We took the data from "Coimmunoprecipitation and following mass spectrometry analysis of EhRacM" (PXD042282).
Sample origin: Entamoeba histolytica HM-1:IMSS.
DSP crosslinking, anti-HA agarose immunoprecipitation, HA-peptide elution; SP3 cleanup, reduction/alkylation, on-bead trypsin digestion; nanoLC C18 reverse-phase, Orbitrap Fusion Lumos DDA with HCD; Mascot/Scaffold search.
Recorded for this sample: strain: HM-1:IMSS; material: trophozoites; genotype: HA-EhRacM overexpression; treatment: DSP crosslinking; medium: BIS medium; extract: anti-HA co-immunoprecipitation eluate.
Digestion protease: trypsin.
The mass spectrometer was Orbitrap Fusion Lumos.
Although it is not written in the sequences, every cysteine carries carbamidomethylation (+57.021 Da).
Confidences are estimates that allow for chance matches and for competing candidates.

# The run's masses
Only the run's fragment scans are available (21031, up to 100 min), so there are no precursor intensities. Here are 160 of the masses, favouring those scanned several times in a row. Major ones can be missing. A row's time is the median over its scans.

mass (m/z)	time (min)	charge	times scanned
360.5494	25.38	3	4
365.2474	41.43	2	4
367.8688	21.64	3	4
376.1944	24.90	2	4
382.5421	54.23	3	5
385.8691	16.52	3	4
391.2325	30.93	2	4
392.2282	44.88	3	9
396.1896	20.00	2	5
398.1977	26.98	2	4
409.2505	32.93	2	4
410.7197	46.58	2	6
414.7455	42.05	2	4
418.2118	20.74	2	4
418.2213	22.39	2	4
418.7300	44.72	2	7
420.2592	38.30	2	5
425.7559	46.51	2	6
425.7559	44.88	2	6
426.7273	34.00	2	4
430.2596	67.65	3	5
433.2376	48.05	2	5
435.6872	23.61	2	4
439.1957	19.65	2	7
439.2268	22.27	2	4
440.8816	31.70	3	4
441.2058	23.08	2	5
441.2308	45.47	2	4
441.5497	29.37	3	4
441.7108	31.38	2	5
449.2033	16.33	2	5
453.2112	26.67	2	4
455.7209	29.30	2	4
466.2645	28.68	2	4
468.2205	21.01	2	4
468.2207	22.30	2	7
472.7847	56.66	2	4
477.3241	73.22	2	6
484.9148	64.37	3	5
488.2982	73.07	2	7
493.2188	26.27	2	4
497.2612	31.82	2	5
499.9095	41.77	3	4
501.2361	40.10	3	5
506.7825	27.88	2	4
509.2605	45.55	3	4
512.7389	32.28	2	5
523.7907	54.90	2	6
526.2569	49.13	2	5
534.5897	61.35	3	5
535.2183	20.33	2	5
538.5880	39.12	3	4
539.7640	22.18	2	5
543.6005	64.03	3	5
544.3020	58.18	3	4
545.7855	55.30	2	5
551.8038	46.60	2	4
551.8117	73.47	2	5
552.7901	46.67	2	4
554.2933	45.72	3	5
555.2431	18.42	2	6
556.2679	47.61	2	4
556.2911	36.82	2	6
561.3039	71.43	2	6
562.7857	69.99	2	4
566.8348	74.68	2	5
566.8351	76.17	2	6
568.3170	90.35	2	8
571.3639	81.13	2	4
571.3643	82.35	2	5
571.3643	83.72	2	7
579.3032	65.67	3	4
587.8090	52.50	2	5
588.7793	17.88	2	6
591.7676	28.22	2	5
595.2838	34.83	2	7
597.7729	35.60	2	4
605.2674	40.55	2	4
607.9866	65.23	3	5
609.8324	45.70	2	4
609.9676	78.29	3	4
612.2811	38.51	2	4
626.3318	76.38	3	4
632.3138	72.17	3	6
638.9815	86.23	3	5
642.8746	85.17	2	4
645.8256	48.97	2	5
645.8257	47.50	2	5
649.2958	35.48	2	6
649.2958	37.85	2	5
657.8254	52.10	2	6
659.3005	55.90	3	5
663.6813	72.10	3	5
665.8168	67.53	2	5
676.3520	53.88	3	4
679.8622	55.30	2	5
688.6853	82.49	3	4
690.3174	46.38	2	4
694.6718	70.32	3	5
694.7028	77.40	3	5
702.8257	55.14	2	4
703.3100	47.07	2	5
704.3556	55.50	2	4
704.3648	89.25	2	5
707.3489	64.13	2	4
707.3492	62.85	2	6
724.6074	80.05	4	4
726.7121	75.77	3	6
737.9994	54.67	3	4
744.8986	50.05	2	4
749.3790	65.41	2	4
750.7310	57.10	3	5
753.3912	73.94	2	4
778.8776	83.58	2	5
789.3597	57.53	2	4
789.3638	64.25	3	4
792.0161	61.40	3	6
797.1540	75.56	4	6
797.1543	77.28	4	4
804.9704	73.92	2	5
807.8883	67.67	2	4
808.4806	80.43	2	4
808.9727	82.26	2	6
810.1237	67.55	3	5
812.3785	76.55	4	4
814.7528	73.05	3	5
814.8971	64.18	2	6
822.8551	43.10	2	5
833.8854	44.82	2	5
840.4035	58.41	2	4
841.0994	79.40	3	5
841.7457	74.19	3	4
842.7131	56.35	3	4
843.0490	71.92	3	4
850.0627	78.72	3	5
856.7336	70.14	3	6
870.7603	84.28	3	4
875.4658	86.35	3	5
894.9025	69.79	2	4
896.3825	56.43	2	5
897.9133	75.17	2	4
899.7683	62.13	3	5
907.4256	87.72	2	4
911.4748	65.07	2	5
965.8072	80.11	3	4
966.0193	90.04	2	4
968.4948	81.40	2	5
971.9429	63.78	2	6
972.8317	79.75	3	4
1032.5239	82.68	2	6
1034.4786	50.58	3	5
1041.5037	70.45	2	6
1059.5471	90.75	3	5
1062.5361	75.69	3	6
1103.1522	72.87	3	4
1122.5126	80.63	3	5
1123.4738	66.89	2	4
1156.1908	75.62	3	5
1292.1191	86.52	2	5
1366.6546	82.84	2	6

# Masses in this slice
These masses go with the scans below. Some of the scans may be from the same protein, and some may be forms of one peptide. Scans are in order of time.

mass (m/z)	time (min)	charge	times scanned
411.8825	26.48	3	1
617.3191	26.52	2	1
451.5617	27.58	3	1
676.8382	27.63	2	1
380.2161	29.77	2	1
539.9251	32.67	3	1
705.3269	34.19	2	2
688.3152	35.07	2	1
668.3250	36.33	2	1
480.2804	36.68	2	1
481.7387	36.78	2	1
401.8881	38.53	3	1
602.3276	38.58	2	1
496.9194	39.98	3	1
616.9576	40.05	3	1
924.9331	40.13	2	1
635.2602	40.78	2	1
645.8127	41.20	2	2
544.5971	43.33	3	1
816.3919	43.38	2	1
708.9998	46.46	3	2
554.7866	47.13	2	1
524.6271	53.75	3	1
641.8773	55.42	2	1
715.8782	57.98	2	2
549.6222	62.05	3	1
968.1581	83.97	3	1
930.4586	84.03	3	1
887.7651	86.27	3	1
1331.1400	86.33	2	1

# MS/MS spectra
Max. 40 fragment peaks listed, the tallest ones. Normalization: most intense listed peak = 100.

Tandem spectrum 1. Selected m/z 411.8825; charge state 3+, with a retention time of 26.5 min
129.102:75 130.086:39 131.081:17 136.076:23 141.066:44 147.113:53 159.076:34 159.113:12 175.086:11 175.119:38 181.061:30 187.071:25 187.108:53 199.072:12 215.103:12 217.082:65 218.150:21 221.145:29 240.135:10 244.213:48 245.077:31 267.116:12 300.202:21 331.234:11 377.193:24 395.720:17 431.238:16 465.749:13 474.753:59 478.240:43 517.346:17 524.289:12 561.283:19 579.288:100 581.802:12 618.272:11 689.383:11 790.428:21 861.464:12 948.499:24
Proposed peptides: {"ADVSATKDDIAK": "firm"}
From: Myosin heavy chain (EHI_110180, C4LU72)
What each peak is: 129.102 y1-H2O, 130.086 y1-NH3, 147.113 y1, 159.076 a2, 187.071 b2, 218.150 y2, 331.234 y3, 395.720 y7 2+, 431.238 y8 2+, 465.749 y9-H2O 2+, 474.753 y9 2+, 524.289 y10 2+, 561.283 y5, 581.802 y11 2+, 689.383 y6, 790.428 y7, 861.464 y8, 948.499 y9

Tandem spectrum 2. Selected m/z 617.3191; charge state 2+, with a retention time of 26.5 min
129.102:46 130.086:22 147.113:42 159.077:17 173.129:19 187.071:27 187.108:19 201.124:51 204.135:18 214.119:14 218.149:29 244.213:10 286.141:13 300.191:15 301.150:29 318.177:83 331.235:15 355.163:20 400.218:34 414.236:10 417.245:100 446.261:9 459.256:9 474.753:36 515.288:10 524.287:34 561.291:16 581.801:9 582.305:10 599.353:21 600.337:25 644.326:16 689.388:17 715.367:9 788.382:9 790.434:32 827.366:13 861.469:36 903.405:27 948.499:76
The same neutral mass as scan 1, in a different charge state and at about the same time. Recurring here: that scan's y5, y6, y7, y8, y9, y9 2+, y10 2+ and y11 2+.
Proposed peptides: {"ADVSATKDDIAK": "firm"}
From: Myosin heavy chain (EHI_110180, C4LU72)
What each peak is: 129.102 y1-H2O, 130.086 y1-NH3, 147.113 y1, 159.077 a2, 187.071 b2, 187.108 internal VS, 201.124 y2-NH3, 218.149 y2, 286.141 b3, 331.235 y3, 355.163 b4-H2O, 446.261 y4, 474.753 y9 2+, 515.288 y10-H2O 2+, 524.287 y10 2+, 561.291 y5, 581.801 y11 2+, 582.305 y11 2+ 13C, 689.388 y6, 788.382 b8, 790.434 y7, 861.469 y8, 903.405 b9, 948.499 y9

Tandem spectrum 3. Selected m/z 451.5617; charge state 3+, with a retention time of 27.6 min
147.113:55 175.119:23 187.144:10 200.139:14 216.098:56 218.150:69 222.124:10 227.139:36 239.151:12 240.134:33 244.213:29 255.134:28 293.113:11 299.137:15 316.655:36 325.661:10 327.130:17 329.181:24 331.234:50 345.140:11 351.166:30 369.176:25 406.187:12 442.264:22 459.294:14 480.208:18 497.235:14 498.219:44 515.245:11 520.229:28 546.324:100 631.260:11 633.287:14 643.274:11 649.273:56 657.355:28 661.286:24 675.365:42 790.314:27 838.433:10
Proposed peptides: {"QKEEYESQIAK": "firm"}
From: Myosin heavy chain (EHI_110180, C4LU72)
What each peak is: 147.113 y1, 200.139 y2-H2O, 216.098 internal SQ, 218.150 y2, 239.151 b2-H2O, 240.134 b2-NH3, 293.113 internal EY, 327.130 internal ESQ-H2O, 329.181 y6-H2O 2+, 331.234 y3, 345.140 internal ESQ, 369.176 b3-NH3, 442.264 y4-NH3, 459.294 y4, 497.235 b4-H2O, 498.219 b4-NH3, 515.245 b4, 546.324 y5, 657.355 y6-H2O, 661.286 b5-NH3, 675.365 y6, 838.433 y7

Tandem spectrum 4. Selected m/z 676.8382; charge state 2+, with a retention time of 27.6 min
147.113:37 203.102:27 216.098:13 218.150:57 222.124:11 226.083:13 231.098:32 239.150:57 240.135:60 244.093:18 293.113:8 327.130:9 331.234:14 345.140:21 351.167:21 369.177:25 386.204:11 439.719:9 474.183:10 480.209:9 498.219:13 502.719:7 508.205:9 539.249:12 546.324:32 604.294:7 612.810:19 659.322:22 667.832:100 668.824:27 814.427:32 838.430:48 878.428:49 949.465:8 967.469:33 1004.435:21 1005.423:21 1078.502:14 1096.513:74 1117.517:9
The same neutral mass as scan 3, at another charge and at about the same time. Recurring here: scan 3's y1, y2, y3, y5 and y7.
Proposed peptides: {"QKEEYESQIAK": "firm"}
From: Myosin heavy chain (EHI_110180, C4LU72)
What each peak is: 147.113 y1, 216.098 internal SQ, 218.150 y2, 239.150 b2-H2O, 240.135 b2-NH3, 293.113 internal EY, 331.234 y3, 369.177 b3-NH3, 386.204 b3, 498.219 b4-NH3, 502.719 b8-H2O 2+, 508.205 internal YESQ, 546.324 y5, 604.294 y10-NH3 2+, 612.810 y10 2+, 667.832 precursor-H2O 2+, 838.430 y7, 949.465 y8-H2O, 967.469 y8, 1004.435 b8-H2O, 1005.423 b8-NH3, 1078.502 y9-H2O, 1096.513 y9, 1117.517 b9-H2O
Likely interfering peptide: TENEPIEASM(+15.99)SK (2+, m/z 676.31): 231.098 b2, 345.140 b3, 474.183 b4, 539.249 y5, 878.428 y8

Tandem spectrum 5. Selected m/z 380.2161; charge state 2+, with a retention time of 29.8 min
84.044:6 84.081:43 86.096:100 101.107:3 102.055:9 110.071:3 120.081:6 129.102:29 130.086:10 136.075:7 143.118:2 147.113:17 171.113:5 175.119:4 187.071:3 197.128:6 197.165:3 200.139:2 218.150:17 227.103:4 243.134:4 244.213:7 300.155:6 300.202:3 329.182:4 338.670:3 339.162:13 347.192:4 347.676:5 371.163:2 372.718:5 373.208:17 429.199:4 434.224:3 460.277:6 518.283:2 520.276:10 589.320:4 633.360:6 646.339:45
Proposed peptides: {"IGELEAK": "firm"}
From: Myosin heavy chain (EHI_110180, C4LU72)
What each peak is: 84.044 imm. E-H2O, 84.081 imm. K-NH3, 86.096 imm. L/I, 101.107 imm. K, 102.055 imm. E, 129.102 y1-H2O, 130.086 y1-NH3, 143.118 a2, 147.113 y1, 171.113 b2, 187.071 internal GE, 200.139 y2-H2O, 218.150 y2, 243.134 internal EL, 300.155 b3, 329.182 y3-H2O, 347.192 y3, 429.199 internal GELE, 460.277 y4, 589.320 y5, 646.339 y6

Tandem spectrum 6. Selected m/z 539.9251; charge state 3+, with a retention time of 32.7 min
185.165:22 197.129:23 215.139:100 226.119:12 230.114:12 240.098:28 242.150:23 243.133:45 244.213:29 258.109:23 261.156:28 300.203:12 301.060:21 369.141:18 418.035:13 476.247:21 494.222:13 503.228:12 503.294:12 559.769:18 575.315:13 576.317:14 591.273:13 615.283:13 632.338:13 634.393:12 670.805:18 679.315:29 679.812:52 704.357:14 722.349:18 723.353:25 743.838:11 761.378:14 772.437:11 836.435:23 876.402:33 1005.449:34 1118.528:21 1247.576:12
Proposed peptides: {"LEQELEDEENKNK": "firm"}
From: Myosin heavy chain (EHI_110180, C4LU72)
What each peak is: 215.139 a2, 230.114 internal EQ-CO, 240.098 internal EQ-H2O, 243.133 b2, 258.109 internal EQ, 261.156 y2, 494.222 y8-H2O 2+, 503.228 y8 2+, 503.294 y4, 559.769 y9 2+, 615.283 y10-H2O 2+, 632.338 y5, 679.315 b11 2+, 679.812 y11-NH3 2+, 743.838 y12-H2O 2+, 761.378 y6, 876.402 y7, 1005.449 y8, 1118.528 y9, 1247.576 y10

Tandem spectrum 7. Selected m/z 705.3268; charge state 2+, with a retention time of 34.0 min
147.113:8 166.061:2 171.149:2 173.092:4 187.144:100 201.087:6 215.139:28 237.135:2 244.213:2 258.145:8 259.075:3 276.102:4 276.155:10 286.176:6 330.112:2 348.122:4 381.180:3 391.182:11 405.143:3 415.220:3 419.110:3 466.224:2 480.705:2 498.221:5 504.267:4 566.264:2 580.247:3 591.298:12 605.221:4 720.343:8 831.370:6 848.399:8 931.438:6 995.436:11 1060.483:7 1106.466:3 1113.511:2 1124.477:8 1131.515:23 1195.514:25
Proposed peptides: {"TIAEM(+15.99)QESIDEK": "firm"}
From: Myosin heavy chain (EHI_110180, C4LU72)
What each peak is: 147.113 y1, 173.092 internal AE-CO, 187.144 a2, 201.087 internal AE, 215.139 b2, 258.145 y2-H2O, 276.102 internal M(+15.99)Q, 276.155 y2, 286.176 b3, 330.112 internal AEM(+15.99)-H2O, 348.122 internal AEM(+15.99), 391.182 y3, 405.143 internal EM(+15.99)Q, 415.220 b4, 466.224 y8-CH4SO 2+, 498.221 y8 2+, 504.267 y4, 591.298 y5, 720.343 y6, 831.370 y7-NH3, 848.399 y7, 931.438 y8-CH4SO, 995.436 y8, 1060.483 y9-CH4SO, 1106.466 y9-H2O, 1124.477 y9, 1131.515 y10-CH4SO, 1195.514 y10

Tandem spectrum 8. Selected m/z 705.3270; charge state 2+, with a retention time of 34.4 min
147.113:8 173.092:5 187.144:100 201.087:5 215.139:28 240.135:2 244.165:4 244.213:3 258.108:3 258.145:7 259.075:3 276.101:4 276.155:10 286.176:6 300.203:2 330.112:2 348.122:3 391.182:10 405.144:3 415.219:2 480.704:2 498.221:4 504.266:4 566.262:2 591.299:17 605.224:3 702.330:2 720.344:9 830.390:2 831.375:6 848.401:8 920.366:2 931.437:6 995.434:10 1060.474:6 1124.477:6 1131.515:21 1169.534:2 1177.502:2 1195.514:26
The same precursor as scan 7 and at about the same time. The peaks in common include that scan's y4, y5, y6, y7, y8, y8 2+, y9 and y10.
Proposed peptides: {"TIAEM(+15.99)QESIDEK": "firm"}
From: Myosin heavy chain (EHI_110180, C4LU72)
What each peak is: 147.113 y1, 173.092 internal AE-CO, 187.144 a2, 201.087 internal AE, 215.139 b2, 258.108 internal QE, 258.145 y2-H2O, 276.101 internal M(+15.99)Q, 276.155 y2, 286.176 b3, 330.112 internal AEM(+15.99)-H2O, 348.122 internal AEM(+15.99), 391.182 y3, 405.144 internal EM(+15.99)Q, 415.219 b4, 498.221 y8 2+, 504.266 y4, 591.299 y5, 702.330 y6-H2O, 720.344 y6, 830.390 y7-H2O, 831.375 y7-NH3, 848.401 y7, 931.437 y8-CH4SO, 995.434 y8, 1060.474 y9-CH4SO, 1124.477 y9, 1131.515 y10-CH4SO, 1177.502 y10-H2O, 1195.514 y10

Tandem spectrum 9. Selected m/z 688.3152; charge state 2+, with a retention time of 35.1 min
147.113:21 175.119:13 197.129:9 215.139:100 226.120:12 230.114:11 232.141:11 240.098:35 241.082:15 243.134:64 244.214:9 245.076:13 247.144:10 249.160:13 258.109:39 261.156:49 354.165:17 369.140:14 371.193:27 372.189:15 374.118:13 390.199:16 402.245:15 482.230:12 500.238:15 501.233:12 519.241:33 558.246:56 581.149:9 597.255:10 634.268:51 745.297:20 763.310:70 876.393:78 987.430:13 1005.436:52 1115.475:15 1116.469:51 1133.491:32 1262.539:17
Against scan 6, the neutral mass is about 242.14 Da lighter. The peaks in common include that scan's b2 and y2. Moved by the same mass: scan 6's y5 to 390.199 (y3 here), y6 to 519.241 (y4 here), y7 to 634.268 (y5 here), y8 to 763.310 (y6 here), y9 to 876.393 (y7 here).
Proposed peptides: {"LEQELEDEENK": "firm"}
From: Myosin heavy chain (EHI_110180, C4LU72)
What each peak is: 147.113 y1, 215.139 a2, 230.114 internal EQ-CO, 240.098 internal EQ-H2O, 243.134 b2, 245.076 internal ED, 258.109 internal EQ, 261.156 y2, 354.165 b3-NH3, 371.193 b3, 372.189 y3-H2O, 374.118 internal EDE, 390.199 y3, 500.238 b4, 501.233 y4-H2O, 519.241 y4, 558.246 y9-H2O 2+, 634.268 y5, 745.297 y6-H2O, 763.310 y6, 876.393 y7, 987.430 y8-H2O, 1005.436 y8, 1115.475 b9, 1116.469 y9-NH3, 1133.491 y9, 1262.539 y10

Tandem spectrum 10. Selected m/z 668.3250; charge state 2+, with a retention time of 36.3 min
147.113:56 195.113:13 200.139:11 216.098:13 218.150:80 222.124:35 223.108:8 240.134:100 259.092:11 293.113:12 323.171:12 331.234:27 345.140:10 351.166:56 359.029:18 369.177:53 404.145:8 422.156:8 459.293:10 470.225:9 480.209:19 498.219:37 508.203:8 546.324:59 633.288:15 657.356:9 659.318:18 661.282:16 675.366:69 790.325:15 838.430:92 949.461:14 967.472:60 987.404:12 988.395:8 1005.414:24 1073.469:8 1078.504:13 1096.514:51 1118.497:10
Against scan 4, the neutral mass is about 17.03 Da lighter. Recurring here: scan 4's y1, y2, y3, y5, y7, y8 and y9. Moved by the same mass: scan 4's b3 to 369.177.
Proposed peptides: {"(-17.03)-QKEEYESQIAK": "firm"}
From: Myosin heavy chain (EHI_110180, C4LU72)
What each peak is: 147.113 y1, 200.139 y2-H2O, 216.098 internal SQ, 218.150 y2, 222.124 b2-H2O, 223.108 b2-NH3, 240.134 b2, 259.092 internal EE, 293.113 internal EY, 331.234 y3, 345.140 internal ESQ, 351.166 b3-H2O, 369.177 b3, 404.145 internal EEY-H2O, 422.156 internal EEY, 459.293 y4, 470.225 a4, 480.209 b4-H2O, 498.219 b4, 508.203 internal YESQ, 546.324 y5, 633.288 a5, 657.356 y6-H2O, 659.318 precursor-H2O 2+, 661.282 b5, 675.366 y6, 790.325 b6, 838.430 y7, 949.461 y8-H2O, 967.472 y8, 987.404 b8-H2O, 988.395 b8-NH3, 1005.414 b8, 1078.504 y9-H2O, 1096.514 y9, 1118.497 b9

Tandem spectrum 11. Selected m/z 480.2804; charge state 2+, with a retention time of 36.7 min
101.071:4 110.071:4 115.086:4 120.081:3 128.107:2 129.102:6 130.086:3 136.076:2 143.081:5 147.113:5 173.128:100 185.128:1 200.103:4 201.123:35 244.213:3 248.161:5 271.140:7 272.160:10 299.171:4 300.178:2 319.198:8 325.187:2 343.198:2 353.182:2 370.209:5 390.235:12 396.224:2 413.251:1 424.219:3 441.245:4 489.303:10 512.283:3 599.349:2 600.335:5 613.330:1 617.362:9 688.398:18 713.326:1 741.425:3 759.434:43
Proposed peptides: {"SLAAQVAATK": "firm"}
From: Myosin heavy chain (EHI_110180, C4LU72)
What each peak is: 101.071 imm. Q, 115.086 internal AA-CO, 129.102 y1-H2O, 130.086 y1-NH3, 143.081 internal AA, 147.113 y1, 173.128 a2, 185.128 internal LA, 200.103 internal AQ, 201.123 b2, 248.161 y2, 271.140 internal AAQ, 272.160 b3, 299.171 internal AQV, 300.178 y6-H2O 2+, 319.198 y3, 325.187 b4-H2O, 343.198 b4, 370.209 internal AAQV, 390.235 y4, 489.303 y5, 599.349 y6-H2O, 600.335 y6-NH3, 617.362 y6, 688.398 y7, 741.425 y8-H2O, 759.434 y8

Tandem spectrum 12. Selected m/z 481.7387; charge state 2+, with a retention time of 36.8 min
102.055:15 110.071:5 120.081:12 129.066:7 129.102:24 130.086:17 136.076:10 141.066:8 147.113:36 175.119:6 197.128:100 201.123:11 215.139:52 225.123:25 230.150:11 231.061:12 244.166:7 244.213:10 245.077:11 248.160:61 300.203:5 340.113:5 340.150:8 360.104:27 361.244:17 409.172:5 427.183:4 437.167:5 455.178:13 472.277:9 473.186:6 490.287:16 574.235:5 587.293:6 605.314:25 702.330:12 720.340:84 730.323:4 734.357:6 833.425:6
Proposed peptides: {"ELDDEITK": "firm"}
From: Myosin heavy chain (EHI_110180, C4LU72)
What each peak is: 102.055 a1, 129.102 y1-H2O, 130.086 y1-NH3, 147.113 y1, 215.139 a2, 225.123 b2-H2O, 230.150 y2-H2O, 231.061 internal DD, 245.077 internal DE, 248.160 y2, 340.150 b3-H2O, 360.104 internal DDE, 361.244 y3, 455.178 b4-H2O, 472.277 y4-H2O, 473.186 b4, 490.287 y4, 605.314 y5, 702.330 y6-H2O, 720.340 y6, 833.425 y7

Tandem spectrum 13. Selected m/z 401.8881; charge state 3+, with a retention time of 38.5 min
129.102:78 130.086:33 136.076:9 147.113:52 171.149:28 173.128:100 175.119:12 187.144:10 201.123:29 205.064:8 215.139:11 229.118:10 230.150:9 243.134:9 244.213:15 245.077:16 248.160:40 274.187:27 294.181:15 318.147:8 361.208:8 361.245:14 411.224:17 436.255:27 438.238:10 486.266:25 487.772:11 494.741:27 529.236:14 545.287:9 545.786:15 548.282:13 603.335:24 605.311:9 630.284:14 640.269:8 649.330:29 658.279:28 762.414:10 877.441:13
Compared with scan 12, the neutral mass is about 241.18 Da heavier. Recurring here: scan 12's y1, y2, y3 and y5.
Proposed peptides: {"IKELDDEITK": "firm"}
From: Myosin heavy chain (EHI_110180, C4LU72)
What each peak is: 129.102 y1-H2O, 130.086 y1-NH3, 147.113 y1, 230.150 y2-H2O, 248.160 y2, 361.245 y3, 545.786 y9 2+, 605.311 y5

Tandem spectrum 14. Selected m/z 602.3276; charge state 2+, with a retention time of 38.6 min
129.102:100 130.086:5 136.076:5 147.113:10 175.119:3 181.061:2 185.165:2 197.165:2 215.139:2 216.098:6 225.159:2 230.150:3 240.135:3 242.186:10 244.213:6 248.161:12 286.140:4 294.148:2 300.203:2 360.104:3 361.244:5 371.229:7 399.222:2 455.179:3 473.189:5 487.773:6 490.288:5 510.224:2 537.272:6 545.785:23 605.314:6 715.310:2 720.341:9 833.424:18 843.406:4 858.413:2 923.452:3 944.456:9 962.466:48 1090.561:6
Same neutral mass as scan 13, at another charge and at about the same time. Recurring here: scan 13's y1, y2, y3, y5 and y9 2+.
Proposed peptides: {"IKELDDEITK": "firm"}
From: Myosin heavy chain (EHI_110180, C4LU72)
What each peak is: 129.102 y1-H2O, 130.086 y1-NH3, 147.113 y1, 215.139 internal IT, 225.159 b2-NH3, 230.150 y2-H2O, 242.186 b2, 248.161 y2, 360.104 internal DDE, 361.244 y3, 371.229 b3, 473.189 internal ELDD, 490.288 y4, 537.272 y9-NH3 2+, 545.785 y9 2+, 605.314 y5, 720.341 y6, 833.424 y7, 843.406 b7, 944.456 y8-H2O, 962.466 y8, 1090.561 y9

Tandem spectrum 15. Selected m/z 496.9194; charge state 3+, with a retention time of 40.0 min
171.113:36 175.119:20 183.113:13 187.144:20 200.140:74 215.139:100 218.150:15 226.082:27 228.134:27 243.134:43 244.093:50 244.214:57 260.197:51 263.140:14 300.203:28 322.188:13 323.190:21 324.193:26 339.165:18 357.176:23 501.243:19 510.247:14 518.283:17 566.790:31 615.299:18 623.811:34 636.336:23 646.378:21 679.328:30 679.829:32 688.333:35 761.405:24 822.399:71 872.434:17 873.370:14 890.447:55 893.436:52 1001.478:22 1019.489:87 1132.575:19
Proposed peptides: {"IENLEEDKEELK": "firm"}
From: Myosin heavy chain (EHI_110180, C4LU72)
What each peak is: 200.140 internal NL-CO, 215.139 a2, 226.082 internal EN-H2O, 228.134 internal NL, 243.134 b2, 244.093 internal EN, 260.197 y2, 339.165 b3-H2O, 357.176 b3, 501.243 y8-H2O 2+, 510.247 y8 2+, 518.283 y4, 566.790 y9 2+, 615.299 y10-NH3 2+, 623.811 y10 2+, 646.378 y5, 679.328 y11-H2O 2+, 679.829 y11-H2O 2+ 13C, 688.333 y11 2+, 761.405 y6, 872.434 y7-H2O, 890.447 y7, 1001.478 y8-H2O, 1019.489 y8, 1132.575 y9

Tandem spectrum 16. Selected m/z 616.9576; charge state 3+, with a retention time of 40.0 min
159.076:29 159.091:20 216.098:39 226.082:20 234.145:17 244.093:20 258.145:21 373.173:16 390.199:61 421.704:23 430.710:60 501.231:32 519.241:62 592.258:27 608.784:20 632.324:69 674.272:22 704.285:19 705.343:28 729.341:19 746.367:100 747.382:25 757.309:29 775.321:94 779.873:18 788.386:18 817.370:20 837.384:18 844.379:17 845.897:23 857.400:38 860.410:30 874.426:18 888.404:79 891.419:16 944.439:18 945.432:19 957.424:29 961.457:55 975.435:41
Proposed peptides: {"ASDERDTLSQNLENEK": "firm"}
From: Myosin heavy chain (EHI_110180, C4LU72)
What each peak is: 159.076 b2, 216.098 internal SQ, 226.082 internal EN-H2O, 244.093 internal EN, 258.145 y2-H2O, 373.173 y3-NH3, 390.199 y3, 501.231 y4-H2O, 519.241 y4, 632.324 y5, 674.272 b6, 729.341 y6-NH3, 746.367 y6, 757.309 b7-H2O, 775.321 b7, 779.873 y13-NH3 2+, 788.386 y13 2+, 837.384 y14-NH3 2+, 845.897 y14 2+, 857.400 y7-NH3, 860.410 a8, 874.426 y7, 888.404 b8, 944.439 y8-NH3, 957.424 b9-H2O, 961.457 y8, 975.435 b9

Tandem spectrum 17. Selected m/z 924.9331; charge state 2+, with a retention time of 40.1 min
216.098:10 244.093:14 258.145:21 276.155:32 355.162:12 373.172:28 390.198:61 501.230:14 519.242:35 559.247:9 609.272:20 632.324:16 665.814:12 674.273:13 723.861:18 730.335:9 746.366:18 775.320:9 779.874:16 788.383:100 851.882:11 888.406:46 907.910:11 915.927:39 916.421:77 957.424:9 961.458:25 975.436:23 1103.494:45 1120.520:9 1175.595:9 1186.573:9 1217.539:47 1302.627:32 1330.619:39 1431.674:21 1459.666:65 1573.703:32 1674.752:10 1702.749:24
The same neutral mass as scan 16, at another charge and at about the same time. Shared peaks include scan 16's b8, b9, y3, y4, y5, y6, y8 and y13 2+.
Proposed peptides: {"ASDERDTLSQNLENEK": "firm"}
From: Myosin heavy chain (EHI_110180, C4LU72)
What each peak is: 216.098 internal SQ, 244.093 internal EN, 258.145 y2-H2O, 276.155 y2, 373.172 y3-NH3, 390.198 y3, 501.230 y4-H2O, 519.242 y4, 559.247 b5, 609.272 b11 2+, 632.324 y5, 665.814 b12 2+, 674.273 b6, 723.861 y12 2+, 730.335 b13 2+, 746.366 y6, 775.320 b7, 779.874 y13-NH3 2+, 788.383 y13 2+, 851.882 b15 2+, 888.406 b8, 915.927 precursor-H2O 2+, 916.421 precursor-NH3 2+, 957.424 b9-H2O, 961.458 y8, 975.436 b9, 1103.494 b10, 1175.595 y10, 1217.539 b11, 1302.627 a12, 1330.619 b12, 1431.674 a13, 1459.666 b13, 1573.703 b14, 1674.752 a15, 1702.749 b15

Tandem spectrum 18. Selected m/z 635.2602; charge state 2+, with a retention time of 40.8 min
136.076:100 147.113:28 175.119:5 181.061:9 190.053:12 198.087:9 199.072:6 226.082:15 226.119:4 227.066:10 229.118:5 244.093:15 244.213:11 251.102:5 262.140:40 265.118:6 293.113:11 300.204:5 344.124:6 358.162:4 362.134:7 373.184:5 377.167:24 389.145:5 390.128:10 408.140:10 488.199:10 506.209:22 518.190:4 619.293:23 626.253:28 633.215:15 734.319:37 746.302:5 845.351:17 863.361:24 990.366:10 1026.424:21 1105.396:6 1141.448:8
Proposed peptides: {"QDYEDLEDDK": "firm"}
From: Myosin heavy chain (EHI_110180, C4LU72)
What each peak is: 136.076 imm. Y, 147.113 y1, 226.082 b2-H2O, 227.066 b2-NH3, 229.118 internal DL, 244.093 b2, 262.140 y2, 265.118 internal YE-CO, 293.113 internal YE, 358.162 internal EDL, 377.167 y3, 389.145 b3-H2O, 390.128 b3-NH3, 408.140 internal DYE, 488.199 y4-H2O, 506.209 y4, 518.190 b4-H2O, 619.293 y5, 626.253 precursor-H2O 2+, 633.215 b5-H2O, 734.319 y6, 746.302 b6-H2O, 845.351 y7-H2O, 863.361 y7, 990.366 b8-H2O, 1026.424 y8, 1105.396 b9-H2O, 1141.448 y9

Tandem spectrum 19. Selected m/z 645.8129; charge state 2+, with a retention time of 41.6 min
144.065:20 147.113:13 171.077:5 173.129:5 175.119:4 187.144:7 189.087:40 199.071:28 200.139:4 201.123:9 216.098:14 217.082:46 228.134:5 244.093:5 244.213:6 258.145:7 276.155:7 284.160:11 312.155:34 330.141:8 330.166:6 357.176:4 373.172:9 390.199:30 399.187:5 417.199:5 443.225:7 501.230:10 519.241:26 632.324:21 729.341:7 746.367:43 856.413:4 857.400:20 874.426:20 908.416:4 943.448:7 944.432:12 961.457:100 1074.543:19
Compared with scan 16, the neutral mass is about 558.24 Da lighter. The peaks in common include that scan's y3, y4, y5, y6, y7 and y8. Moved by the same mass: that scan's b7 to 217.082 (b2 here), b8 to 330.166 (b3 here), b9 to 417.199 (b4 here).
Proposed peptides: {"DTLSQNLENEK": "firm"}
From: Myosin heavy chain (EHI_110180, C4LU72)
What each peak is: 147.113 y1, 173.129 internal LS-CO, 189.087 a2, 199.071 b2-H2O, 200.139 internal NL-CO, 201.123 internal LS, 216.098 internal SQ, 217.082 b2, 228.134 internal NL, 244.093 internal EN, 258.145 y2-H2O, 276.155 y2, 312.155 b3-H2O, 330.141 internal SQN, 330.166 b3, 357.176 internal NLE, 373.172 y3-NH3, 390.199 y3, 399.187 b4-H2O, 417.199 b4, 443.225 internal LSQN, 501.230 y4-H2O, 519.241 y4, 632.324 y5, 729.341 y6-NH3, 746.367 y6, 856.413 y7-H2O, 857.400 y7-NH3, 874.426 y7, 943.448 y8-H2O, 944.432 y8-NH3, 961.457 y8, 1074.543 y9

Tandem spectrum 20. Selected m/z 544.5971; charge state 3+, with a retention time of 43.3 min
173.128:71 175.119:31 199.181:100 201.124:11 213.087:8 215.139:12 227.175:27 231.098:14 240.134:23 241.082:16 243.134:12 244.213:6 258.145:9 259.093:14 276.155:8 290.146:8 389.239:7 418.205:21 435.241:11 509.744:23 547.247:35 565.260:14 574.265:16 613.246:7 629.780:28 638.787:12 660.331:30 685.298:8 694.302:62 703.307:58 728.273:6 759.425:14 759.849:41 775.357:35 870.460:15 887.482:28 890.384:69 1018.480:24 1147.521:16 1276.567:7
Proposed peptides: {"LLEEEKDDLEQDR": "firm"}
From: Myosin heavy chain (EHI_110180, C4LU72)
What each peak is: 175.119 y1, 199.181 a2, 215.139 internal LE-CO, 227.175 b2, 231.098 internal EE-CO, 240.134 internal EK-H2O, 241.082 internal EE-H2O, 243.134 internal LE, 258.145 internal EK, 259.093 internal EE, 290.146 y2, 418.205 y3, 509.744 y8 2+, 547.247 y4, 565.260 y9-H2O 2+, 574.265 y9 2+, 629.780 y10-H2O 2+, 638.787 y10 2+, 660.331 y5, 694.302 y11-H2O 2+, 703.307 y11 2+, 759.849 y12 2+, 775.357 y6, 890.384 y7, 1018.480 y8, 1147.521 y9, 1276.567 y10

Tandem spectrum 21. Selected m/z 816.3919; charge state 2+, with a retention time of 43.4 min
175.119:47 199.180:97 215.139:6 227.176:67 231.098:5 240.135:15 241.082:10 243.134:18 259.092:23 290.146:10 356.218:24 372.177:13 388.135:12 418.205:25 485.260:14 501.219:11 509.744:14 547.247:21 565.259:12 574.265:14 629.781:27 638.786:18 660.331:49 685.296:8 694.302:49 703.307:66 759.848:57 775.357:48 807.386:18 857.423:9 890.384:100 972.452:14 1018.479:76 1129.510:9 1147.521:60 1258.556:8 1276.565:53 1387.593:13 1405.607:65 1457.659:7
The same neutral mass as scan 20, in a different charge state and at about the same time. Shared peaks include that scan's y8, y8 2+, y9, y9 2+, y10, y10 2+, y11 2+ and y12 2+.
Proposed peptides: {"LLEEEKDDLEQDR": "firm"}
From: Myosin heavy chain (EHI_110180, C4LU72)
What each peak is: 175.119 y1, 199.180 a2, 215.139 internal LE-CO, 227.176 b2, 231.098 internal EE-CO, 241.082 internal EE-H2O, 243.134 internal LE, 259.092 internal EE, 290.146 y2, 356.218 b3, 372.177 internal LEE, 388.135 internal EEE, 418.205 y3, 485.260 b4, 501.219 internal LEEE, 509.744 y8 2+, 547.247 y4, 565.259 y9-H2O 2+, 574.265 y9 2+, 629.781 y10-H2O 2+, 638.786 y10 2+, 660.331 y5, 694.302 y11-H2O 2+, 703.307 y11 2+, 759.848 y12 2+, 775.357 y6, 807.386 precursor-H2O 2+, 857.423 b7, 890.384 y7, 972.452 b8, 1018.479 y8, 1129.510 y9-H2O, 1147.521 y9, 1258.556 y10-H2O, 1276.565 y10, 1387.593 y11-H2O, 1405.607 y11, 1457.659 b12

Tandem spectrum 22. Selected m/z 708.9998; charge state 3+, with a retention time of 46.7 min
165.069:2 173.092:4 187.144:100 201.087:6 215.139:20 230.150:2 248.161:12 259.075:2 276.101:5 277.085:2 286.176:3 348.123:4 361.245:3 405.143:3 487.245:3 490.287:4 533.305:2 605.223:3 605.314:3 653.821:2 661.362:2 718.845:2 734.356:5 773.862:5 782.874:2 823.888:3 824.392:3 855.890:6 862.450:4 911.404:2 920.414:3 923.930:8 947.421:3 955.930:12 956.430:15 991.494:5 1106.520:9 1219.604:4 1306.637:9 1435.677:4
Relative to scan 8, this peptide measures about 715.34 Da heavier. The peaks in common include scan 8's b2 and b3. Moved by the same mass: scan 8's y1 to 862.450 (y7 here), y2 to 991.494 (y8 here), y3 to 1106.520 (y9 here), y4 to 1219.604 (y10 here), y5 to 1306.637 (y11 here).
Proposed peptides: {"TIAEM(+15.99)QESIDEKEDEITK": "firm"}
From: Myosin heavy chain (EHI_110180, C4LU72)
What each peak is: 173.092 internal AE-CO, 187.144 a2, 201.087 internal AE, 215.139 b2, 230.150 y2-H2O, 248.161 y2, 259.075 internal EM(+15.99)-H2O, 276.101 internal M(+15.99)Q, 277.085 internal EM(+15.99), 286.176 b3, 348.123 internal AEM(+15.99), 361.245 y3, 405.143 internal EM(+15.99)Q, 487.245 y8-H2O 2+, 490.287 y4, 605.314 y5, 653.821 y11 2+, 734.356 y6, 773.862 y13-NH3 2+, 823.888 y14-CH4SO 2+, 824.392 y14-CH4SO 2+ 13C, 855.890 y14 2+, 862.450 y7, 911.404 y15-H2O 2+, 920.414 y15 2+, 923.930 y16-CH4SO 2+, 947.421 y16-NH3 2+, 955.930 y16 2+, 956.430 y16 2+ 13C, 991.494 y8, 1106.520 y9, 1219.604 y10, 1306.637 y11, 1435.677 y12

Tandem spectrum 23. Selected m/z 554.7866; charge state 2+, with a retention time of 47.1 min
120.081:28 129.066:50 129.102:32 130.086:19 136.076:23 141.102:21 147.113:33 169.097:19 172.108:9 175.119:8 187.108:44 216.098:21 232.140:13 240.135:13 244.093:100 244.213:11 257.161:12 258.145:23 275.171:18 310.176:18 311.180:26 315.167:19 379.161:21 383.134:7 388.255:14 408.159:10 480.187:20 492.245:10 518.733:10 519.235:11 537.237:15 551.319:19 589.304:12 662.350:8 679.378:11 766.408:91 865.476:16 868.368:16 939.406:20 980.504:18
Proposed peptides: {"GADVSQYLQK": "firm"}
From: Myosin heavy chain (EHI_110180, C4LU72)
What each peak is: 129.066 b2, 129.102 y1-H2O, 130.086 y1-NH3, 136.076 imm. Y, 147.113 y1, 169.097 internal VS-H2O, 187.108 internal VS, 216.098 a3, 244.093 b3, 257.161 y2-H2O, 258.145 y2-NH3, 275.171 y2, 315.167 internal VSQ, 379.161 internal SQY, 388.255 y3, 492.245 internal SQYL, 551.319 y4, 662.350 y5-NH3, 679.378 y5, 766.408 y6, 865.476 y7, 980.504 y8

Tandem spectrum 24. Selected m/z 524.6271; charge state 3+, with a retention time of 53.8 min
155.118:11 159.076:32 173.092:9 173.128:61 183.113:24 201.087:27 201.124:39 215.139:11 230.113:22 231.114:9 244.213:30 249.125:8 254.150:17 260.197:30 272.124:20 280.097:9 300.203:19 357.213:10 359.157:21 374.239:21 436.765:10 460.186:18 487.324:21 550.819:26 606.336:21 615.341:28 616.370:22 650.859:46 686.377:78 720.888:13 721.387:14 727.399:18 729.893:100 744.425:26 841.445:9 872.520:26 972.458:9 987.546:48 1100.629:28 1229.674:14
Proposed peptides: {"LSAAELDKQELNLK": "firm"}
From: Myosin heavy chain (EHI_110180, C4LU72)
What each peak is: 159.076 internal SA, 173.092 internal AE-CO, 173.128 a2, 183.113 b2-H2O, 201.087 internal AE, 201.124 b2, 230.113 internal SAA, 254.150 b3-H2O, 260.197 y2, 272.124 internal AAE, 357.213 y3-NH3, 359.157 internal SAAE, 374.239 y3, 436.765 y7 2+, 487.324 y4, 550.819 y9 2+, 606.336 y10-H2O 2+, 615.341 y10 2+, 616.370 y5, 650.859 y11 2+, 686.377 y12 2+, 720.888 y13-H2O 2+, 721.387 y13-NH3 2+, 727.399 y6-NH3, 729.893 y13 2+, 744.425 y6, 872.520 y7, 987.546 y8, 1100.629 y9, 1229.674 y10

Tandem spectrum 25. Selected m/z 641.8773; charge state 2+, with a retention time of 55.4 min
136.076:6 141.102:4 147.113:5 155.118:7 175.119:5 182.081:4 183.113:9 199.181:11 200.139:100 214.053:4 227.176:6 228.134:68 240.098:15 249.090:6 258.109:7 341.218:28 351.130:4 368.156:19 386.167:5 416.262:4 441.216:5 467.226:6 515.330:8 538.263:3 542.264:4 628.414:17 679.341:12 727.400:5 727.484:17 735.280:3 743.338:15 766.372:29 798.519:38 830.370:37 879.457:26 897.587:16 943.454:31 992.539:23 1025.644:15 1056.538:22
Proposed peptides: {"EQQVAVIVIQR": "firm"}
From: Myosin heavy chain (EHI_110180, C4LU72)
What each peak is: 175.119 y1, 240.098 b2-H2O, 258.109 b2, 368.156 b3-H2O, 386.167 b3, 416.262 y3, 467.226 b4-H2O, 515.330 y4, 538.263 b5-H2O, 628.414 y5, 727.484 y6, 798.519 y7, 897.587 y8, 1025.644 y9
Likely interfering peptide: NIILSGGSTM(+15.99)FK (2+, m/z 642.34): 147.113 y1, 228.134 b2, 341.218 b3, 441.216 y3, 542.264 y4, 743.338 y7, 830.370 y8, 943.454 y9, 1056.538 y10

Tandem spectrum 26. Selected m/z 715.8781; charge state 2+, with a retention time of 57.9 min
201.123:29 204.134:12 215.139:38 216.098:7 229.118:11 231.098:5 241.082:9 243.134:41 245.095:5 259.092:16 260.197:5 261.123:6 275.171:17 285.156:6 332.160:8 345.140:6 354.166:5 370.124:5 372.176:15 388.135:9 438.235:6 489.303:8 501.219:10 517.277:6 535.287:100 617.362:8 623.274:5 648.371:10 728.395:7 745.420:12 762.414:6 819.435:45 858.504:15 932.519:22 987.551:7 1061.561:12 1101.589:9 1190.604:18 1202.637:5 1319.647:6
Proposed peptides: {"DLTNELQQTQLK": "firm"}
From: Myosin heavy chain (EHI_110180, C4LU72)
What each peak is: 201.123 a2, 229.118 b2, 260.197 y2, 345.140 internal TNE, 489.303 y4, 617.362 y5, 728.395 y6-NH3, 745.420 y6, 858.504 y7, 987.551 y8, 1101.589 y9, 1202.637 y10
Likely interfering peptide: IEEELGNIPYAGK (2+, m/z 716.87): 204.134 y2, 243.134 b2, 275.171 y3, 372.176 b3, 438.235 y4, 501.219 b4, 535.287 y5, 648.371 y6, 762.414 y7, 819.435 y8, 932.519 y9, 1061.561 y10, 1190.604 y11, 1319.647 y12

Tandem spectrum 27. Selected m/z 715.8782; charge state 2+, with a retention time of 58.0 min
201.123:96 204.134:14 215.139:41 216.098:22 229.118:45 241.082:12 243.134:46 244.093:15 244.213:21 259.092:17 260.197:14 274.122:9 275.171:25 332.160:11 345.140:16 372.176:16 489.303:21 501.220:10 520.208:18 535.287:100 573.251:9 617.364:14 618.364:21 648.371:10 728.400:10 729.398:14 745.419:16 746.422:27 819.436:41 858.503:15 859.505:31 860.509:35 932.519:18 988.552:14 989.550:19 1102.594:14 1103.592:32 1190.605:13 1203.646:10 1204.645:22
The same precursor as scan 26 and at about the same time. Shared peaks include scan 26's b2, y2, y4, y5, y6 and y7.
Proposed peptides: {"DLTNELQQTQLK": "firm"}
From: Myosin heavy chain (EHI_110180, C4LU72)
What each peak is: 201.123 a2, 229.118 b2, 260.197 y2, 345.140 internal TNE, 489.303 y4, 573.251 b5, 617.364 y5, 728.400 y6-NH3, 745.419 y6, 858.503 y7
Likely interfering peptide: IEEELGNIPYAGK (2+, m/z 716.87): 204.134 y2, 243.134 b2, 275.171 y3, 372.176 b3, 501.220 b4, 535.287 y5, 648.371 y6, 819.436 y8, 932.519 y9, 1190.605 y11

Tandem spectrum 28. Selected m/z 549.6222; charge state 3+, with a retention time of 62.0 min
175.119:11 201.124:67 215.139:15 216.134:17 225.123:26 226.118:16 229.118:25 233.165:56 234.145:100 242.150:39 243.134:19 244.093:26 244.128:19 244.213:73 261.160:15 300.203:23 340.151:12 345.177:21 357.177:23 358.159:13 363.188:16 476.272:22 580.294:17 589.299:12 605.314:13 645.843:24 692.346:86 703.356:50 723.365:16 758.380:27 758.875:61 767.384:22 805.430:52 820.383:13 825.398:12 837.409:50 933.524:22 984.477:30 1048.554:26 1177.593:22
Proposed peptides: {"IQDLEDKISELESK": "firm"}
From: Myosin heavy chain (EHI_110180, C4LU72)
What each peak is: 201.124 internal IS, 215.139 internal LE-CO, 216.134 y2-H2O, 225.123 b2-NH3, 229.118 internal DL, 234.145 y2, 242.150 b2, 243.134 internal LE, 244.093 internal QD, 244.128 internal DK, 340.151 b3-NH3, 345.177 y3-H2O, 357.177 b3, 358.159 internal DLE, 363.188 y3, 476.272 y4, 580.294 y10-H2O 2+, 589.299 y10 2+, 605.314 y5, 645.843 y11 2+, 692.346 y6, 703.356 y12 2+, 758.380 y13-H2O 2+, 758.875 y13-NH3 2+, 767.384 y13 2+, 805.430 y7, 825.398 b7-NH3, 933.524 y8, 1048.554 y9, 1177.593 y10

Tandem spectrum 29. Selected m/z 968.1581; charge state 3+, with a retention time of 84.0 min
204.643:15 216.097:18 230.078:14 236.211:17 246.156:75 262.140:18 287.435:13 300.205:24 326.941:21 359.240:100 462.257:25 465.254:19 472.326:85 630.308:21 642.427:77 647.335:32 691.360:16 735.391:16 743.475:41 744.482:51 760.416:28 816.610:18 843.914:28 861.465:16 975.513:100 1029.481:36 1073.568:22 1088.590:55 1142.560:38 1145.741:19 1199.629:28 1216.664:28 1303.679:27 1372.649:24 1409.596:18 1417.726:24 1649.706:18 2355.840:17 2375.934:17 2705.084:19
Proposed peptides: {"LKGEDLEDEITELNSQINTLNATVDK": "firm"}
From: Myosin heavy chain (EHI_110180, C4LU72)
What each peak is: 216.097 internal SQ, 262.140 y2, 462.257 y4, 630.308 y6-NH3, 647.335 y6, 760.416 y7, 843.914 b15 2+, 861.465 y8, 975.513 y9, 1029.481 b9, 1088.590 y10, 1142.560 b10, 1199.629 y11-NH3, 1216.664 y11, 1303.679 y12, 1372.649 b12, 1417.726 y13

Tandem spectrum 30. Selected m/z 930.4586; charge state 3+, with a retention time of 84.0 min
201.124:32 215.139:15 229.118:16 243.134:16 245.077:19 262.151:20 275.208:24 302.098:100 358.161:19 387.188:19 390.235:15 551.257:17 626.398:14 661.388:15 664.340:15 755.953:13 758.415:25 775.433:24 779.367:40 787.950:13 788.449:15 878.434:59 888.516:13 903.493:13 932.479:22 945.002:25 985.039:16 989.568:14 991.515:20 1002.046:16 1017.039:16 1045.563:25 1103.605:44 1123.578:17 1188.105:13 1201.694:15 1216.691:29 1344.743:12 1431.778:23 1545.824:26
Proposed peptides: {"GEDLEDEITELNSQINTLNATVDKK": "firm"}
From: Myosin heavy chain (EHI_110180, C4LU72)
What each peak is: 201.124 internal TV, 215.139 internal IT, 229.118 internal DL, 243.134 internal LE, 245.077 internal ED, 275.208 y2, 302.098 b3, 358.161 internal EDL, 387.188 internal ATVD, 390.235 y3, 661.388 y6, 775.433 y7, 888.516 y8, 945.002 y17 2+, 989.568 y9, 1103.605 y10, 1123.578 y20 2+, 1188.105 y21 2+, 1216.691 y11, 1344.743 y12, 1431.778 y13, 1545.824 y14

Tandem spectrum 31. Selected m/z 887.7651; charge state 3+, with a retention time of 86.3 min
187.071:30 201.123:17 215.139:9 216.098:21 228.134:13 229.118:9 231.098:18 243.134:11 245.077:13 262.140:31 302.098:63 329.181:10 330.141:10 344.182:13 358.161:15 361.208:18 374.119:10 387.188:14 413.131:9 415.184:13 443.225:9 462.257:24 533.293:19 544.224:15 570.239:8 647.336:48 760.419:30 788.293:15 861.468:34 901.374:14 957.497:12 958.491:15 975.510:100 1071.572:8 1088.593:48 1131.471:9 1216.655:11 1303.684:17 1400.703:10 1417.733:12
Relative to scan 30, this peptide measures about 128.08 Da lighter. Shared peaks include scan 30's b3. Shifted by that mass: scan 30's y8 to 760.419 (y7 here), y9 to 861.468 (y8 here), y10 to 975.510 (y9 here), y11 to 1088.593 (y10 here), y12 to 1216.655 (y11 here).
Proposed peptides: {"GEDLEDEITELNSQINTLNATVDK": "firm"}
From: Myosin heavy chain (EHI_110180, C4LU72)
What each peak is: 187.071 b2, 201.123 internal TV, 215.139 internal IT, 216.098 internal SQ, 228.134 internal LN, 229.118 internal DL, 231.098 internal TE, 243.134 internal LE, 245.077 internal ED, 262.140 y2, 302.098 b3, 329.181 internal SQI, 330.141 internal NSQ, 344.182 y3-NH3, 358.161 internal EDL, 361.208 y3, 374.119 internal EDE, 387.188 a4, 415.184 b4, 443.225 internal LNSQ, 462.257 y4, 533.293 y5, 544.224 b5, 647.336 y6, 760.419 y7, 788.293 b7, 861.468 y8, 901.374 b8, 957.497 y9-H2O, 958.491 y9-NH3, 975.510 y9, 1071.572 y10-NH3, 1088.593 y10, 1131.471 b10, 1216.655 y11, 1303.684 y12, 1400.703 y13-NH3, 1417.733 y13

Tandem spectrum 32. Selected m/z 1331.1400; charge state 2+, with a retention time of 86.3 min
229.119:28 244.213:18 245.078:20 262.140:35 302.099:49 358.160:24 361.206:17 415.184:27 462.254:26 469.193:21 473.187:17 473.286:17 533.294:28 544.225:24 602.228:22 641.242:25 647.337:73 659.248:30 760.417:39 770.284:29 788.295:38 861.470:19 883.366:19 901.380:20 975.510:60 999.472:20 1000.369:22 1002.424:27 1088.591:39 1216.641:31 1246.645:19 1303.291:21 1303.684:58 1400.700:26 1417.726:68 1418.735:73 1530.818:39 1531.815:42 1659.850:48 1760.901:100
Same neutral mass as scan 31, in a different charge state and at about the same time. Shared peaks include that scan's y6, y7, y8, y9, y10, y11, y12 and y13.
Proposed peptides: {"GEDLEDEITELNSQINTLNATVDK": "firm"}
From: Myosin heavy chain (EHI_110180, C4LU72)
What each peak is: 229.119 internal DL, 245.078 internal ED, 262.140 y2, 302.099 b3, 358.160 internal EDL, 361.206 y3, 415.184 b4, 462.254 y4, 473.187 internal DLED, 533.294 y5, 544.225 b5, 641.242 b6-H2O, 647.337 y6, 659.248 b6, 760.417 y7, 770.284 b7-H2O, 788.295 b7, 861.470 y8, 883.366 b8-H2O, 901.380 b8, 975.510 y9, 1002.424 b9, 1088.591 y10, 1216.641 y11, 1303.684 y12, 1400.700 y13-NH3, 1417.726 y13, 1418.735 y13 13C, 1530.818 y14, 1531.815 y14 13C, 1659.850 y15, 1760.901 y16

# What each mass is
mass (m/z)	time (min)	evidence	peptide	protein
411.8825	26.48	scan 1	ADVSATKDDIAK	Myosin heavy chain (C4LU72)
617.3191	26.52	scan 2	ADVSATKDDIAK	Myosin heavy chain (C4LU72)
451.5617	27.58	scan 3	QKEEYESQIAK	Myosin heavy chain (C4LU72)
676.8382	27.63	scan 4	QKEEYESQIAK	Myosin heavy chain (C4LU72)
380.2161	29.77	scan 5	IGELEAK	Myosin heavy chain (C4LU72)
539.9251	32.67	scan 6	LEQELEDEENKNK	Myosin heavy chain (C4LU72)
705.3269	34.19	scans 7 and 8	TIAEM(+15.99)QESIDEK	Myosin heavy chain (C4LU72)
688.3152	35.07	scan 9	LEQELEDEENK	Myosin heavy chain (C4LU72)
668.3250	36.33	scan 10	(-17.03)-QKEEYESQIAK	Myosin heavy chain (C4LU72)
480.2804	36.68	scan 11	SLAAQVAATK	Myosin heavy chain (C4LU72)
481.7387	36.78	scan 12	ELDDEITK	Myosin heavy chain (C4LU72)
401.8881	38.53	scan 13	IKELDDEITK	Myosin heavy chain (C4LU72)
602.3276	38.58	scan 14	IKELDDEITK	Myosin heavy chain (C4LU72)
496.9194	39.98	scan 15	IENLEEDKEELK	Myosin heavy chain (C4LU72)
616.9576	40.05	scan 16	ASDERDTLSQNLENEK	Myosin heavy chain (C4LU72)
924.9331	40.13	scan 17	ASDERDTLSQNLENEK	Myosin heavy chain (C4LU72)
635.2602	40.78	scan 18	QDYEDLEDDK	Myosin heavy chain (C4LU72)
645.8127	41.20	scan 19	DTLSQNLENEK	Myosin heavy chain (C4LU72)
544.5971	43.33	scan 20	LLEEEKDDLEQDR	Myosin heavy chain (C4LU72)
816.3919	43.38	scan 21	LLEEEKDDLEQDR	Myosin heavy chain (C4LU72)
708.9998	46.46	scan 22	TIAEM(+15.99)QESIDEKEDEITK	Myosin heavy chain (C4LU72)
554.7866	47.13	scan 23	GADVSQYLQK	Myosin heavy chain (C4LU72)
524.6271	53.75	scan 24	LSAAELDKQELNLK	Myosin heavy chain (C4LU72)
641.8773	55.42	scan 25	EQQVAVIVIQR	Myosin heavy chain (C4LU72)
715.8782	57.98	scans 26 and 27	DLTNELQQTQLK	Myosin heavy chain (C4LU72)
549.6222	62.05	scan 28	IQDLEDKISELESK	Myosin heavy chain (C4LU72)
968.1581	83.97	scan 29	LKGEDLEDEITELNSQINTLNATVDK	Myosin heavy chain (C4LU72)
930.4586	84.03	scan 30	GEDLEDEITELNSQINTLNATVDKK	Myosin heavy chain (C4LU72)
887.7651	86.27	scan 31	GEDLEDEITELNSQINTLNATVDK	Myosin heavy chain (C4LU72)
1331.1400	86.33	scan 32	GEDLEDEITELNSQINTLNATVDK	Myosin heavy chain (C4LU72)

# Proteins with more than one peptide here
- Scans 1, 2, 3, 4, 5, 6, 7, 8, 9, 10, 11, 12, 13, 14, 15, 16, 17, 18, 19, 20, 21, 22, 23, 24, 25, 26, 27, 28, 29, 30, 31 and 32: 23 peptides of Myosin heavy chain (EHI_110180, C4LU72). These scans cover residues 832-842, 910-956, 971-997, 1000-1017, 1024-1048, 1067-1091, 1098-1107, 1109-1124, 1146-1155 and 1169-1199 of its 2151 residues.